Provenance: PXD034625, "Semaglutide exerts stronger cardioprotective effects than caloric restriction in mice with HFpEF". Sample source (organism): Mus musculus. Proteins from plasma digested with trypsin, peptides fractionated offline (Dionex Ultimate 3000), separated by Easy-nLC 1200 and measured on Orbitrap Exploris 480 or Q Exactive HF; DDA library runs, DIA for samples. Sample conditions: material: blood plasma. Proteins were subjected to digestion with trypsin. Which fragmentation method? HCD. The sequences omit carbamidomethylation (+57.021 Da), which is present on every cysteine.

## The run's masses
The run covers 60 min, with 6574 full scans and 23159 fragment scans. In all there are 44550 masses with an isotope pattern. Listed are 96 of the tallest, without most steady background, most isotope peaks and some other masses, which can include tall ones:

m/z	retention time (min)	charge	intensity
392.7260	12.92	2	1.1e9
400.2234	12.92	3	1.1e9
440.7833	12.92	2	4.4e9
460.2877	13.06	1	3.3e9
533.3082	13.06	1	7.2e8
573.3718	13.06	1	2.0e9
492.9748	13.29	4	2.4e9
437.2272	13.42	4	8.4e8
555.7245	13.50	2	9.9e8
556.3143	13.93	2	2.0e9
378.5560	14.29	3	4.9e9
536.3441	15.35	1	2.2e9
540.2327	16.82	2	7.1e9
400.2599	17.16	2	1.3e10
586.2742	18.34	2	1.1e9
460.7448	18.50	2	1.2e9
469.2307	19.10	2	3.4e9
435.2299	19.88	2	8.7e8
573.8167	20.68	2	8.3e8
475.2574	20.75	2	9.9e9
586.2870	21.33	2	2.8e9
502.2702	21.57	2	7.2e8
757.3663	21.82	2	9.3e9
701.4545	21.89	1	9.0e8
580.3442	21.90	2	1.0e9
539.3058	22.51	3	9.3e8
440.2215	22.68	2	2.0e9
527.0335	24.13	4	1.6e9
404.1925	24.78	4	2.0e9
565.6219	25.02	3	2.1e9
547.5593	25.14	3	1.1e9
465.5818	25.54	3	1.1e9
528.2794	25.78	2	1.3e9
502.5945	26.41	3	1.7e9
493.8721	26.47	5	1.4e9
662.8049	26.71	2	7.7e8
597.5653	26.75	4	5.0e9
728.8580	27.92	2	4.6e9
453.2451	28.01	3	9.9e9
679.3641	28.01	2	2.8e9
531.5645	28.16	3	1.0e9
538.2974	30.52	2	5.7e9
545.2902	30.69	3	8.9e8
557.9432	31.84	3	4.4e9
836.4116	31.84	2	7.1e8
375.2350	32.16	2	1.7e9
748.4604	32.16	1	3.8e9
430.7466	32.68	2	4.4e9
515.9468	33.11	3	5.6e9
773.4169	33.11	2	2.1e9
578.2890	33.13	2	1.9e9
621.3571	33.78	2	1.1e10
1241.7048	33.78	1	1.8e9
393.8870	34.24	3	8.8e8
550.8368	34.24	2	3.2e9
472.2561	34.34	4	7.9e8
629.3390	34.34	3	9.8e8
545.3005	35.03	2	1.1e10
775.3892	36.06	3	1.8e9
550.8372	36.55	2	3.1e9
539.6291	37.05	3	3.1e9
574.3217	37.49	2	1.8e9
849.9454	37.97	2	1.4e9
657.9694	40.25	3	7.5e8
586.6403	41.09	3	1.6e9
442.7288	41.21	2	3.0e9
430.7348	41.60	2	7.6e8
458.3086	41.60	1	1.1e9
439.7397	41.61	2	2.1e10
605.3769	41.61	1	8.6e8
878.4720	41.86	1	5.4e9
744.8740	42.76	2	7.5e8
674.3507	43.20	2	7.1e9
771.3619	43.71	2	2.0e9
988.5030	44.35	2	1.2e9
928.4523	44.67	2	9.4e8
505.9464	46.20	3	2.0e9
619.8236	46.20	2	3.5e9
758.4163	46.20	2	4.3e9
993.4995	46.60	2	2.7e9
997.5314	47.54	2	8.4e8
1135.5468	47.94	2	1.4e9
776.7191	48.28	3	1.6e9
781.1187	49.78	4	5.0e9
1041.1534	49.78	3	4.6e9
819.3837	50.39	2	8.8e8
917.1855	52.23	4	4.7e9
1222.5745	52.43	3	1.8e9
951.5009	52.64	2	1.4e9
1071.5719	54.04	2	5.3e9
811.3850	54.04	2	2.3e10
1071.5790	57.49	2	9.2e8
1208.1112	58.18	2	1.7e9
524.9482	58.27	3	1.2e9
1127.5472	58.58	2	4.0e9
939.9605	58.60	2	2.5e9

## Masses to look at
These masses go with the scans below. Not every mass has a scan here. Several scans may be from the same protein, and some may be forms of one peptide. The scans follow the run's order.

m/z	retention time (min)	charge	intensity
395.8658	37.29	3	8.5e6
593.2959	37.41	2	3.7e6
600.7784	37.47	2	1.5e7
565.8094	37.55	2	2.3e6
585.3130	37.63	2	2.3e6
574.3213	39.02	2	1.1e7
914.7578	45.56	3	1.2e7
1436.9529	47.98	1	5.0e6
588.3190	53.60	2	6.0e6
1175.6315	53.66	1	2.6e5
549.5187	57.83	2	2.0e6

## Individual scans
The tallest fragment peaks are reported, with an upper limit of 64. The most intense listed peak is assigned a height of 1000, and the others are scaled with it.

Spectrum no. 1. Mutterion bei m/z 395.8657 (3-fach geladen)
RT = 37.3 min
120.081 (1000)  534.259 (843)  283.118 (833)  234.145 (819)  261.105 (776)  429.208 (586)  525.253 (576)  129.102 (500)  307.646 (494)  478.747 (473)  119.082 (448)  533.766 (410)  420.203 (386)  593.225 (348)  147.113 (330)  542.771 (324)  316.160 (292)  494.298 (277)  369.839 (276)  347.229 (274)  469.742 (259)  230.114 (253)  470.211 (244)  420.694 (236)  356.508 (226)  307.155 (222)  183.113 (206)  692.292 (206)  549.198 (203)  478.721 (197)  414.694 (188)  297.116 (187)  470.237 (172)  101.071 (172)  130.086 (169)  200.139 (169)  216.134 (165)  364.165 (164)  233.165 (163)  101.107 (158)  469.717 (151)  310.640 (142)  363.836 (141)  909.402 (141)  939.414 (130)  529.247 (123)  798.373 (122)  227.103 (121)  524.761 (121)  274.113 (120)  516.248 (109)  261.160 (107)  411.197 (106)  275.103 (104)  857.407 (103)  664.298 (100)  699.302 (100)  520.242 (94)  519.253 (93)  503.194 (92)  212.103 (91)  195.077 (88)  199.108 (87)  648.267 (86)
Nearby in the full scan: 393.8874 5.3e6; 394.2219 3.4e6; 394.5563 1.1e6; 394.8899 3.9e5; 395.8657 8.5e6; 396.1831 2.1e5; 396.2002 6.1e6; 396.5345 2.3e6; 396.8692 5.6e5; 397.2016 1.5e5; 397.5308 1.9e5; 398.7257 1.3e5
Proposed sequence: TQVPEVFLSK with a calcium ion in place of two protons (+37.947 Da) (unlocalised)
Confidence in the match: very likely
Protein: Vitamin D-binding protein (Gc, P21614)
Ion assignments:
Q immonium: 101.07
K immonium: 101.11
F immonium: 120.08
y1-H2O: 129.10
y1-NH3: 130.09
y1: 147.11
b2-H2O: 212.10
y2-H2O: 216.13
b2: 230.11
int. FL-CO: 233.17
y2: 234.15
int. FL: 261.16
y3: 347.23
y7-H2O++: 420.20
y7-NH3++: 420.69
y7++: 429.21
y8-H2O++: 469.74
y8++: 478.75
y4: 494.30
y9-H2O++: 533.77
y9-NH3++: 534.26
y9++: 542.77
b5: 593.23
a6: 664.30
b6: 692.29
y7: 857.41

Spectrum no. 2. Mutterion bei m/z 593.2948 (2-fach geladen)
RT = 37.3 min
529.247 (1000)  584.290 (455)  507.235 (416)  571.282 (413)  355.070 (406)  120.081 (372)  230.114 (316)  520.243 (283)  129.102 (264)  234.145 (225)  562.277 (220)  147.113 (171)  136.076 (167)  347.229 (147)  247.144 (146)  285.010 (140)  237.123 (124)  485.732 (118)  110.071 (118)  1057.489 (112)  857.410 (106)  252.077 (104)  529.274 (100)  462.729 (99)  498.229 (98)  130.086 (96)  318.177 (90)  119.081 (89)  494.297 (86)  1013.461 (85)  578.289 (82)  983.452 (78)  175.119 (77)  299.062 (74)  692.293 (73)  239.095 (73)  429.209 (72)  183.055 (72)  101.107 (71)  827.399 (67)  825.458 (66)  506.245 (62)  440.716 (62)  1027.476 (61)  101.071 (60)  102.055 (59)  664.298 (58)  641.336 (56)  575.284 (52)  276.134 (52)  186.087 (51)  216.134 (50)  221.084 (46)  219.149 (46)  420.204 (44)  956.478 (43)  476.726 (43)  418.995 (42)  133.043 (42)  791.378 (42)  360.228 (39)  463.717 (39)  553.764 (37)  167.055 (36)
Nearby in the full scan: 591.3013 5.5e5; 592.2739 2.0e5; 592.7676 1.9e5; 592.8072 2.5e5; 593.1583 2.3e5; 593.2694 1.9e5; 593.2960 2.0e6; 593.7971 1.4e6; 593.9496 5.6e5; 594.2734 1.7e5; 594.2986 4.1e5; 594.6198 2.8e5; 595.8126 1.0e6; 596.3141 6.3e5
The same neutral mass as scan 1, in a different charge state and at about the same time. Recurring here: that scan's b2, b6, y1, y2, y3, y4, y7 and y7++.
Proposed sequence: TQVPEVFLSK + a calcium ion in place of two protons (+37.947 Da) (site open)
Confidence in the match: very likely
Protein: Vitamin D-binding protein (Gc, P21614)
Ion assignments:
Q immonium: 101.07
K immonium: 101.11
F immonium: 120.08
y1-H2O: 129.10
y1-NH3: 130.09
y1: 147.11
y2-H2O: 216.13
b2: 230.11
y2: 234.15
y3: 347.23
int. VFL: 360.23
y7-H2O++: 420.20
y7++: 429.21
y4: 494.30
parent-H2O++: 584.29
a6: 664.30
b6: 692.29
y7: 857.41
y8: 956.48

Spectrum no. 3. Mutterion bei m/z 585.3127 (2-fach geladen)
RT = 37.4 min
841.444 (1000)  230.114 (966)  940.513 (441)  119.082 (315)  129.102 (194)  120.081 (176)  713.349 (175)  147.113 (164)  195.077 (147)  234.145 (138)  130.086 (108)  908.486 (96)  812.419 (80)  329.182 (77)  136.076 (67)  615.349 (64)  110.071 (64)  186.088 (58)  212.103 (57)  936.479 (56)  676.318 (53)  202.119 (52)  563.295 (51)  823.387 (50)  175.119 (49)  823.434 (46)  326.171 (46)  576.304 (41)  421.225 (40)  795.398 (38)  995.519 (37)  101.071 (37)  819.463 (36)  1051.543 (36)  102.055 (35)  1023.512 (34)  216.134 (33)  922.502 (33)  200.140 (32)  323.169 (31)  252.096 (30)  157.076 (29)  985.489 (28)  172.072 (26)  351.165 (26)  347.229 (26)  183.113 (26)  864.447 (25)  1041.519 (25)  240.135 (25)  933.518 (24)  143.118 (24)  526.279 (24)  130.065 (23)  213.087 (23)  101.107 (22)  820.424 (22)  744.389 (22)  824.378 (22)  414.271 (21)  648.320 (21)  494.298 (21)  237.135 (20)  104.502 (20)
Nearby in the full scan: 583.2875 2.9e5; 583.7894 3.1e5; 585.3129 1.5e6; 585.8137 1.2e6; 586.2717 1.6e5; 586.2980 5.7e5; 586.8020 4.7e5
Against scan 2, the neutral mass is about 15.96 Da lighter. The peaks in common include that scan's b2, y1, y2, y3 and y4. Shifted by that mass, divided by the ion's charge: that scan's y7 to 841.44, y7++ to 421.23, y8 to 940.51.
Proposed sequence: TQVPEVFLSK plus a sodium ion in place of a proton (+21.982 Da), site not determined
Confidence in the match: very likely
Protein: Vitamin D-binding protein (Gc, P21614)
Ion assignments:
Q immonium: 101.07
K immonium: 101.11
F immonium: 120.08
y1-H2O: 129.10
y1-NH3: 130.09
y1: 147.11
a2: 202.12
b2-H2O: 212.10
b2-NH3: 213.09
y2-H2O: 216.13
b2: 230.11
y2: 234.15
b3: 329.18
y3: 347.23
y7++: 421.23
y4: 494.30
y9-NH3++: 526.28
parent-H2O++: 576.30
y6: 744.39
y7-H2O: 823.43
y7: 841.44
a8: 908.49
y8-H2O: 922.50
b8: 936.48
y8: 940.51
a9: 995.52
b9: 1023.51
y9-NH3: 1051.54

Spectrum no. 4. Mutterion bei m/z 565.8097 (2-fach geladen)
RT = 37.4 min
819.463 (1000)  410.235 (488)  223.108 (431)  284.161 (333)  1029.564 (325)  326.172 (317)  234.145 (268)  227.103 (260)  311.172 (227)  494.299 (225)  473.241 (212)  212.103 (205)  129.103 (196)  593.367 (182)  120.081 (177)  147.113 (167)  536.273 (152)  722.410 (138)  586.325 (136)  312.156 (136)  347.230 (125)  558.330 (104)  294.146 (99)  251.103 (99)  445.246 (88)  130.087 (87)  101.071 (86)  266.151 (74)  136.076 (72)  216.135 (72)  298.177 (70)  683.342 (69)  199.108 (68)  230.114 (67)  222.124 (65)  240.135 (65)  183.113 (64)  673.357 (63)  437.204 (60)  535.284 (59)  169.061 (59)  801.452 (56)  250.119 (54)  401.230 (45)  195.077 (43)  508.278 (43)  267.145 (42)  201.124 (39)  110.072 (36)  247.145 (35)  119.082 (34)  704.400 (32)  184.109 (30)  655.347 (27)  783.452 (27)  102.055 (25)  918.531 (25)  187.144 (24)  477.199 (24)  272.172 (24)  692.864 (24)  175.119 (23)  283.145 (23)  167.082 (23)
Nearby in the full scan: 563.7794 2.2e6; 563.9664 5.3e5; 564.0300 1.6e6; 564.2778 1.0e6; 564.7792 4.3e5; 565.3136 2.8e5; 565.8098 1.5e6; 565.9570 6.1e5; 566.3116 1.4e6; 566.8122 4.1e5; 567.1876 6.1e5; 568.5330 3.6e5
Relative to scan 3, this peptide measures about 39.01 Da lighter. The peaks in common include that scan's y1, y2, y3 and y4.
Proposed sequence: TQ[Ammonia-loss]VPEVFLSK
Confidence in the match: likely
Protein: Vitamin D-binding protein (Gc, P21614), if the peptide is right
Ion assignments:
E immonium: 102.06
F immonium: 120.08
y1-H2O: 129.10
y1-NH3: 130.09
y1: 147.11
int. LS-H2O: 183.11
b2-H2O: 195.08
int. PE-CO: 199.11
int. LS: 201.12
y2-H2O: 216.14
int. PE: 227.10
y2: 234.15
int. VF: 247.15
a3: 284.16
b3-H2O: 294.15
b3: 312.16
int. VPE: 326.17
y3: 347.23
y7-H2O++: 401.23
y7++: 410.24
int. Q[Ammonia-loss]VPE: 437.20
int. PEVF: 473.24
y4: 494.30
int. PEVFL: 586.33
y5: 593.37
int. PEVFLS: 673.36
y6-H2O: 704.40
y6: 722.41
y7-H2O: 801.45
y7: 819.46
y8: 918.53
y9: 1029.56

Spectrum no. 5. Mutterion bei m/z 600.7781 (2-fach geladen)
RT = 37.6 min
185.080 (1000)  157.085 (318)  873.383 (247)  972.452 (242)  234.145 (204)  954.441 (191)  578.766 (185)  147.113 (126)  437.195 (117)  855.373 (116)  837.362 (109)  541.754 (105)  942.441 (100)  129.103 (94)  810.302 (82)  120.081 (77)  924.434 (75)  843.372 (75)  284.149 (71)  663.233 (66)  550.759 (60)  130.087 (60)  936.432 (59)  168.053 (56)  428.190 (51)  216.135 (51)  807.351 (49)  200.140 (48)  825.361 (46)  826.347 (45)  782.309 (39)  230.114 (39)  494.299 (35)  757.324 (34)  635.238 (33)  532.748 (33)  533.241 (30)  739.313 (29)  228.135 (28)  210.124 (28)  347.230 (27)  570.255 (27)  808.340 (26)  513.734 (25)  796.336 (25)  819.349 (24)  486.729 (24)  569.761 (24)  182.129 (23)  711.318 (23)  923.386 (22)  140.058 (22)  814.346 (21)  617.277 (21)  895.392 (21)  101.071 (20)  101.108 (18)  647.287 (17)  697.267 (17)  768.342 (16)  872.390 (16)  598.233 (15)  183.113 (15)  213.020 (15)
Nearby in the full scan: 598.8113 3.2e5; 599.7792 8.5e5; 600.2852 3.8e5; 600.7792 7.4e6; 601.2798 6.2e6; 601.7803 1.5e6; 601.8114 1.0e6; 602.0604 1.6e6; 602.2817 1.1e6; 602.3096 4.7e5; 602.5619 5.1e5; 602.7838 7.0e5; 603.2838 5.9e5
Proposed sequence: TQVPEVFLSK + an iron(III) ion in place of three protons (+52.911 Da) (site open)
Confidence in the match: toss-up
Protein: Vitamin D-binding protein (Gc, P21614), if the peptide is right
Ion assignments:
Q immonium: 101.07
K immonium: 101.11
F immonium: 120.08
y1-H2O: 129.10
y1-NH3: 130.09
y1: 147.11
y2-H2O: 216.14
b2: 230.11
y2: 234.15
y3: 347.23
y4: 494.30

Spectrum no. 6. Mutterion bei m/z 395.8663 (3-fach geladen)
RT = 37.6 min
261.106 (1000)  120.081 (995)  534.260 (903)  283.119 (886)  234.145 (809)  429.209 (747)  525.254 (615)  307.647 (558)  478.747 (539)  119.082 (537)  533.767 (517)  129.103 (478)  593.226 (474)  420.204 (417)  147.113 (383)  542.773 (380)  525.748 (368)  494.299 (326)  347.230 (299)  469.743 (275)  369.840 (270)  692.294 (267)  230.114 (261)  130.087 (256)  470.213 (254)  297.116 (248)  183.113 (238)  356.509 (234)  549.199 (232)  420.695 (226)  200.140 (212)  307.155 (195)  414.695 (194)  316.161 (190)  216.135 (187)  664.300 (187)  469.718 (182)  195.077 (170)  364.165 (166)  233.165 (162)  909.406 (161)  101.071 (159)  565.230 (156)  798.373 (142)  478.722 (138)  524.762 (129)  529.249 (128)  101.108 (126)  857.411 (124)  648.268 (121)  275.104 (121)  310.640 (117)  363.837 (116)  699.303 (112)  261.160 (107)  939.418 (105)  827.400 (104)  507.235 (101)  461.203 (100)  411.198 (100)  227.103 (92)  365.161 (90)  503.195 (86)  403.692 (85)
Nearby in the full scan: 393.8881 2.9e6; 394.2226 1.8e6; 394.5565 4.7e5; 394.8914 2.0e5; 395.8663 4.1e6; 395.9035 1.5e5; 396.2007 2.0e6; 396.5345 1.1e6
The same precursor as scan 1 and at about the same time. Recurring here: scan 1's y1, y2, y3, y4, y7, y7++, y8++ and y9++.
Proposed sequence: TQVPEVFLSK plus a calcium ion in place of two protons (+37.947 Da), site not determined
Confidence in the match: very likely
Protein: Vitamin D-binding protein (Gc, P21614)
Ion assignments:
Q immonium: 101.07
K immonium: 101.11
F immonium: 120.08
y1-H2O: 129.10
y1-NH3: 130.09
y1: 147.11
y2-H2O: 216.14
b2: 230.11
int. FL-CO: 233.17
y2: 234.15
int. FL: 261.16
y3: 347.23
y7-H2O++: 420.20
y7-NH3++: 420.70
y7++: 429.21
y8++: 478.75
y4: 494.30
y9-H2O++: 533.77
y9-NH3++: 534.26
y9++: 542.77
a5: 565.23
b5: 593.23
a6: 664.30
b6: 692.29
y7: 857.41

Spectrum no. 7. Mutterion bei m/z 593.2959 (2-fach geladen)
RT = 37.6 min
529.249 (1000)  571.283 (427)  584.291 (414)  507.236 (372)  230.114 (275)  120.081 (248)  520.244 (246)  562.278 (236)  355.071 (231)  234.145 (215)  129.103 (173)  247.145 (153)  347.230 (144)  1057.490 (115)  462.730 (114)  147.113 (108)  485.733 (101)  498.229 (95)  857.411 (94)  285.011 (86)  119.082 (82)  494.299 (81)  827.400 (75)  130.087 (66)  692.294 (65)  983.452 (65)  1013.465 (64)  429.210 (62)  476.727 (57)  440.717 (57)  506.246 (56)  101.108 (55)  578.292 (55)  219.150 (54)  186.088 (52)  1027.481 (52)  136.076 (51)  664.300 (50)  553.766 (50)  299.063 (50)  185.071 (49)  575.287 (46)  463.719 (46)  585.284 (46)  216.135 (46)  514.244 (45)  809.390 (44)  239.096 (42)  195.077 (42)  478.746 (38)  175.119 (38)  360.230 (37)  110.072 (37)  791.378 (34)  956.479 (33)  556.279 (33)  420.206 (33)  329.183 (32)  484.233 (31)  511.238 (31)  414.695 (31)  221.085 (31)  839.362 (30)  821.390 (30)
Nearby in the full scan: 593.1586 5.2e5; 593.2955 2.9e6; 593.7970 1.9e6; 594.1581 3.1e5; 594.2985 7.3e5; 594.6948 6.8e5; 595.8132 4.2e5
Same neutral mass as scan 6, at another charge and at about the same time. Recurring here: scan 6's b6, y1, y2, y3, y4, y7, y7++ and y8++.
Proposed sequence: TQVPEVFLSK + a calcium ion in place of two protons (+37.947 Da) (site open)
Confidence in the match: very likely
Protein: Vitamin D-binding protein (Gc, P21614)
Ion assignments:
K immonium: 101.11
F immonium: 120.08
y1-H2O: 129.10
y1-NH3: 130.09
y1: 147.11
y2-H2O: 216.14
b2: 230.11
y2: 234.15
b3: 329.18
y3: 347.23
int. VFL: 360.23
y7-H2O++: 420.21
y7++: 429.21
y8++: 478.75
y4: 494.30
parent-H2O++: 584.29
a6: 664.30
b6: 692.29
b7: 839.36
y7: 857.41
y8: 956.48

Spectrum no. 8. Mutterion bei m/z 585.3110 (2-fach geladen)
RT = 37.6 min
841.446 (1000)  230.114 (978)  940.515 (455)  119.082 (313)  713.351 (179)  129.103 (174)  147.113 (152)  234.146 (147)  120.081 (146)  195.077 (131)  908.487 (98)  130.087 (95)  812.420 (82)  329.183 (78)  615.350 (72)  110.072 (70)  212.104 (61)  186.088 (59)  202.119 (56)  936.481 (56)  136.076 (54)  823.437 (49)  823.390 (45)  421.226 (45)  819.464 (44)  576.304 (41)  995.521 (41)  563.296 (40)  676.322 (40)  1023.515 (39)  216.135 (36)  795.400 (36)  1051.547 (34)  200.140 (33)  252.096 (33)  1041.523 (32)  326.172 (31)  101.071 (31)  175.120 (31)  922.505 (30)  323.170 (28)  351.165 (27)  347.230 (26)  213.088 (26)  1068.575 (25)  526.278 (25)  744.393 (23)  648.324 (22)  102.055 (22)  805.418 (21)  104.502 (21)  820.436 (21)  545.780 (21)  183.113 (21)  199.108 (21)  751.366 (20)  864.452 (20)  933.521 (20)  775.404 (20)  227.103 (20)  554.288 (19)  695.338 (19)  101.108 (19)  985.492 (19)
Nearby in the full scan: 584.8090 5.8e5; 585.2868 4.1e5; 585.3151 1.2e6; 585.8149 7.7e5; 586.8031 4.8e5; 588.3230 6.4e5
The same precursor as scan 3 and at about the same time. Shared peaks include scan 3's b9, y1, y2, y3, y6, y7, y7++ and y8.
Proposed sequence: TQVPEVFLSK and a sodium ion in place of a proton (+21.982 Da), position not fixed by the fragments
Confidence in the match: very likely
Protein: Vitamin D-binding protein (Gc, P21614)
Ion assignments:
Q immonium: 101.07
K immonium: 101.11
F immonium: 120.08
y1-H2O: 129.10
y1-NH3: 130.09
y1: 147.11
a2: 202.12
b2-H2O: 212.10
b2-NH3: 213.09
y2-H2O: 216.14
b2: 230.11
y2: 234.15
b3: 329.18
y3: 347.23
y7++: 421.23
y9-NH3++: 526.28
parent-H2O++: 576.30
int. PE[Cation:Na]VFLS: 695.34
y6: 744.39
y7-H2O: 823.44
y7: 841.45
a8: 908.49
y8-H2O: 922.51
b8: 936.48
y8: 940.52
a9: 995.52
b9: 1023.52
y9-NH3: 1051.55
y9: 1068.58

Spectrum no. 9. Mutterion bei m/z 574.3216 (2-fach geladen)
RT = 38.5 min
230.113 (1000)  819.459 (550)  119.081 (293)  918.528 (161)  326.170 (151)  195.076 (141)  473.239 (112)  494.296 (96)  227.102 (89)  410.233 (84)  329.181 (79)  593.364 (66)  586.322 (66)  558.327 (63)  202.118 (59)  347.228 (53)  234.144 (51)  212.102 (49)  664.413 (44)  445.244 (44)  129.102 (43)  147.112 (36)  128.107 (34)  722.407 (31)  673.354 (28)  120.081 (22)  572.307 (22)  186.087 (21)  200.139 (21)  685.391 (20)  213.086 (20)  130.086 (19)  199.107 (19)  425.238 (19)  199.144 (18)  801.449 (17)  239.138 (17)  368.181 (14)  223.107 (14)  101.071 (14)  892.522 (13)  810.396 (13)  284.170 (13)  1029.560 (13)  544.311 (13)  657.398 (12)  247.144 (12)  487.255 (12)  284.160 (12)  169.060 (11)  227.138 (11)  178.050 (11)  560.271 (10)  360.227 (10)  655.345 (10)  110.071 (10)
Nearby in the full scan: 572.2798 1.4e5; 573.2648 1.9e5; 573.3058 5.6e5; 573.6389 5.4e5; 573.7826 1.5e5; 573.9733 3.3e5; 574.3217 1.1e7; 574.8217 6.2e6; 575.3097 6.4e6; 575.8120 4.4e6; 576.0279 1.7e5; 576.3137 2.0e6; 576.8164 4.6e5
Compared with scan 8, the neutral mass is about 21.98 Da lighter. Shared peaks include that scan's b2, b3, y1, y2 and y3. Shifted by that mass, divided by the ion's charge: that scan's y6 to 722.41, y7 to 819.46, y7++ to 410.23, y8 to 918.53.
Proposed sequence: TQVPEVFLSK
Confidence in the match: near certain
Protein: Vitamin D-binding protein (Gc, P21614)
Ion assignments:
Q immonium: 101.07
F immonium: 120.08
y1-H2O: 129.10
y1-NH3: 130.09
y1: 147.11
int. PE-CO: 199.11
a2: 202.12
b2-H2O: 212.10
b2-NH3: 213.09
int. PE: 227.10
b2: 230.11
y2: 234.14
int. VF: 247.14
int. VPE: 326.17
b3: 329.18
y3: 347.23
int. VFL: 360.23
y7++: 410.23
int. VPEV: 425.24
int. PEVF: 473.24
y4: 494.30
int. PEVFL: 586.32
y5: 593.36
int. PEVFLS: 673.35
y6: 722.41
y7-H2O: 801.45
y7: 819.46
y8: 918.53
y9-NH3: 1029.56

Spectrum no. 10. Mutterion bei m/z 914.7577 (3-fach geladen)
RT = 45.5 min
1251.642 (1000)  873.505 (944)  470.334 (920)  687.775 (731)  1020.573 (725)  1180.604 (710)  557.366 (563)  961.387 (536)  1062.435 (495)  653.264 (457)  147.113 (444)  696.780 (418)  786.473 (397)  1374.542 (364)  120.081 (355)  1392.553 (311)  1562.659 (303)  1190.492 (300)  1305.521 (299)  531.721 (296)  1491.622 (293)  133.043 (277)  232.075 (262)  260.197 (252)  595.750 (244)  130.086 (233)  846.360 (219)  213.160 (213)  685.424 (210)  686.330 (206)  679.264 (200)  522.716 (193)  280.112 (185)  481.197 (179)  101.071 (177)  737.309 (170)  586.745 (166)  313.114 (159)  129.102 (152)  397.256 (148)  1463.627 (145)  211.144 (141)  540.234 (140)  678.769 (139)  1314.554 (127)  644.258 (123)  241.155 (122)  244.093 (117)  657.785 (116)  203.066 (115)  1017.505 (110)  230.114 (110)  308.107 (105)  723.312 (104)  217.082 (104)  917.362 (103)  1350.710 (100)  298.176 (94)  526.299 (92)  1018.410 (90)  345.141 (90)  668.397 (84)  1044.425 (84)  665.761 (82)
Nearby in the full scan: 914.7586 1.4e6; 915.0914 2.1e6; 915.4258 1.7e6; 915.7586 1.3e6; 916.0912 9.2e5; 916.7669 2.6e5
Proposed sequence: [Delta:H(2)C(2)]-TLRECCDTQDSVACFSTQSPLLK
Confidence in the match: likely
Protein: Vitamin D-binding protein (Gc, P21614), if the peptide is right
Ion assignments:
Q immonium: 101.07
F immonium: 120.08
y1-H2O: 129.10
y1-NH3: 130.09
C(cam) immonium: 133.04
y1: 147.11
int. DS: 203.07
int. PL: 211.14
a2: 213.16
int. DT: 217.08
int. TQ: 230.11
int. AC: 232.08
b2: 241.16
int. QD: 244.09
y2: 260.20
int. CF-CO: 280.11
int. SPL: 298.18
int. CF: 308.11
int. DTQ: 345.14
b3: 397.26
y4: 470.33
b7++: 481.20
b8-H2O++: 522.72
b4: 526.30
b8++: 531.72
y5: 557.37
b9-H2O++: 586.75
b9++: 595.75
b10-H2O++: 644.26
b10++: 653.26
y6-NH3: 668.40
y6: 685.42
b5: 686.33
b11-H2O++: 687.78
b11++: 696.78
b12-H2O++: 737.31
y7: 786.47
b6: 846.36
y8: 873.51
b7: 961.39
y9: 1020.57
b8-H2O: 1044.43
b8: 1062.44
y10: 1180.60
b9: 1190.49
y11: 1251.64
b10: 1305.52
y12: 1350.71
b11-H2O: 1374.54
b11: 1392.55
a12: 1463.63
b12: 1491.62
b13: 1562.66

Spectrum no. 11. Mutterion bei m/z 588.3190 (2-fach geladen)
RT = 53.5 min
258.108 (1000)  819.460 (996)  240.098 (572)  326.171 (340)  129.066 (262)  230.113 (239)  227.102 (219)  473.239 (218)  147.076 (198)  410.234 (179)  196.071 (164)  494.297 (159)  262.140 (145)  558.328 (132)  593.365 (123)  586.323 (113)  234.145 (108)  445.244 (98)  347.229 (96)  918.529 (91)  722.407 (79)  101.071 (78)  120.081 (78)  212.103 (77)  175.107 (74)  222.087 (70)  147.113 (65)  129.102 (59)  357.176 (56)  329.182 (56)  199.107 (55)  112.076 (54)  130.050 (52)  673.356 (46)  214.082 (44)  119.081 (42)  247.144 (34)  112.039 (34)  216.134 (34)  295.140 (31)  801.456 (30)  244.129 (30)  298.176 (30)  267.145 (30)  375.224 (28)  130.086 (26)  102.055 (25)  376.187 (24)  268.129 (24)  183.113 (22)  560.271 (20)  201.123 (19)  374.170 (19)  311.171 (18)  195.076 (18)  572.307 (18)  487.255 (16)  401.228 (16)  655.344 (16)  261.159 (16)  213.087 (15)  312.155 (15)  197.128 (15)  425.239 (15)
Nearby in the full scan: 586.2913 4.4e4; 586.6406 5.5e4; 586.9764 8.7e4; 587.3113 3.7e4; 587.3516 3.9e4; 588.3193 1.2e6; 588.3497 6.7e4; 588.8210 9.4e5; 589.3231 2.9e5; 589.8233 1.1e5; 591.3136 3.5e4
Compared with scan 9, the neutral mass is about 27.99 Da heavier. Shared peaks include scan 9's y2, y3, y4, y5, y6, y7, y7++ and y8. Moved by the same mass: scan 9's b2 to 258.11, b3 to 357.18.
Proposed sequence: [Formyl]-TQVPEVFLSK
Confidence in the match: very likely
Protein: Vitamin D-binding protein (Gc, P21614)
Ion assignments:
Q immonium: 101.07
a1: 102.06
F immonium: 120.08
y1-H2O: 129.10
b1: 130.05
y1-NH3: 130.09
y1: 147.11
int. LS-H2O: 183.11
int. VP: 197.13
int. PE-CO: 199.11
int. LS: 201.12
y2-H2O: 216.13
int. PE: 227.10
a2: 230.11
y2: 234.15
b2-H2O: 240.10
int. VF: 247.14
b2: 258.11
int. FL: 261.16
int. VPE: 326.17
a3: 329.18
y3: 347.23
b3: 357.18
int. EVF: 376.19
y7-H2O++: 401.23
y7++: 410.23
int. VPEV: 425.24
int. PEVF: 473.24
y4: 494.30
int. PEVFL: 586.32
y5: 593.37
int. PEVFLS: 673.36
y6: 722.41
y7-H2O: 801.46
y7: 819.46
y8: 918.53

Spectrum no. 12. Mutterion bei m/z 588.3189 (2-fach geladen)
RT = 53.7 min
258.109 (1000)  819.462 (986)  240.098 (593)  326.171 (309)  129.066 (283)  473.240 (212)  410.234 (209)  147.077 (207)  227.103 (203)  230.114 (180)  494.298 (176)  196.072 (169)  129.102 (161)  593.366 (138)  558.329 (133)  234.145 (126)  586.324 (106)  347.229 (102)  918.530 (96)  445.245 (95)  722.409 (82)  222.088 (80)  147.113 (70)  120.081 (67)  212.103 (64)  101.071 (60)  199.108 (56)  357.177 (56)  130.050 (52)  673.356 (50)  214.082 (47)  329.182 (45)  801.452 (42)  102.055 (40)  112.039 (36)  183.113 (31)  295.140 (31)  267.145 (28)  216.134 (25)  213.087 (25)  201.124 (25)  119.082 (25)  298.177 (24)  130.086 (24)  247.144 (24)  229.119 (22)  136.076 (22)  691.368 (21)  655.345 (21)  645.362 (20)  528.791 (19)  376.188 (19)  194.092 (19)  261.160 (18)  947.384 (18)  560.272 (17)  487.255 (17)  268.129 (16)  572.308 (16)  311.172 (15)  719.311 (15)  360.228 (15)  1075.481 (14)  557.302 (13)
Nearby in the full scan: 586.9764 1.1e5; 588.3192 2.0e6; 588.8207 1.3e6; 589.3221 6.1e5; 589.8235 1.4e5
The same precursor as scan 11 and at about the same time. Recurring here: that scan's y2, y3, y4, y5, y6, y7, y7++ and y8.
Proposed sequence: [Formyl]-TQVPEVFLSK
Confidence in the match: very likely
Protein: Vitamin D-binding protein (Gc, P21614)
Ion assignments:
Q immonium: 101.07
a1: 102.06
F immonium: 120.08
y1-H2O: 129.10
b1: 130.05
y1-NH3: 130.09
y1: 147.11
int. LS-H2O: 183.11
int. PE-CO: 199.11
int. LS: 201.12
y2-H2O: 216.13
int. PE: 227.10
int. EV: 229.12
a2: 230.11
y2: 234.15
b2-H2O: 240.10
int. VF: 247.14
b2: 258.11
int. FL: 261.16
int. VPE: 326.17
a3: 329.18
y3: 347.23
b3: 357.18
int. VFL: 360.23
int. EVF: 376.19
y7++: 410.23
int. PEVF: 473.24
y4: 494.30
int. PEVFL: 586.32
y5: 593.37
int. PEVFLS: 673.36
y6: 722.41
y7-H2O: 801.45
y7: 819.46
y8: 918.53

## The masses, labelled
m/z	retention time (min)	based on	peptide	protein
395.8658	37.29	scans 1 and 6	TQVPEVFLSK with a calcium ion in place of two protons (+37.947 Da) (unlocalised)	Gc
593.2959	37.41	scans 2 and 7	TQVPEVFLSK with a calcium ion in place of two protons (+37.947 Da); the site is not settled	Gc
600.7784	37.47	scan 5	TQVPEVFLSK plus an iron(III) ion in place of three protons (+52.911 Da), site not determined (only a guess)	Gc, if the peptide is right
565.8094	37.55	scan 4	TQ[Ammonia-loss]VPEVFLSK (uncertain)	Gc, if the peptide is right
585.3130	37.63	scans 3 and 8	TQVPEVFLSK + a sodium ion in place of a proton (+21.982 Da) (site open)	Gc
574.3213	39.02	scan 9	TQVPEVFLSK	Gc
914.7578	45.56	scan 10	[Delta:H(2)C(2)]-TLRECCDTQDSVACFSTQSPLLK (uncertain)	Gc, if the peptide is right
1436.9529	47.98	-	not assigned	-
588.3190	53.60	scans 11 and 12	[Formyl]-TQVPEVFLSK	Gc
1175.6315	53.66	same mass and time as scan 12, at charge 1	[Formyl]-TQVPEVFLSK	Gc
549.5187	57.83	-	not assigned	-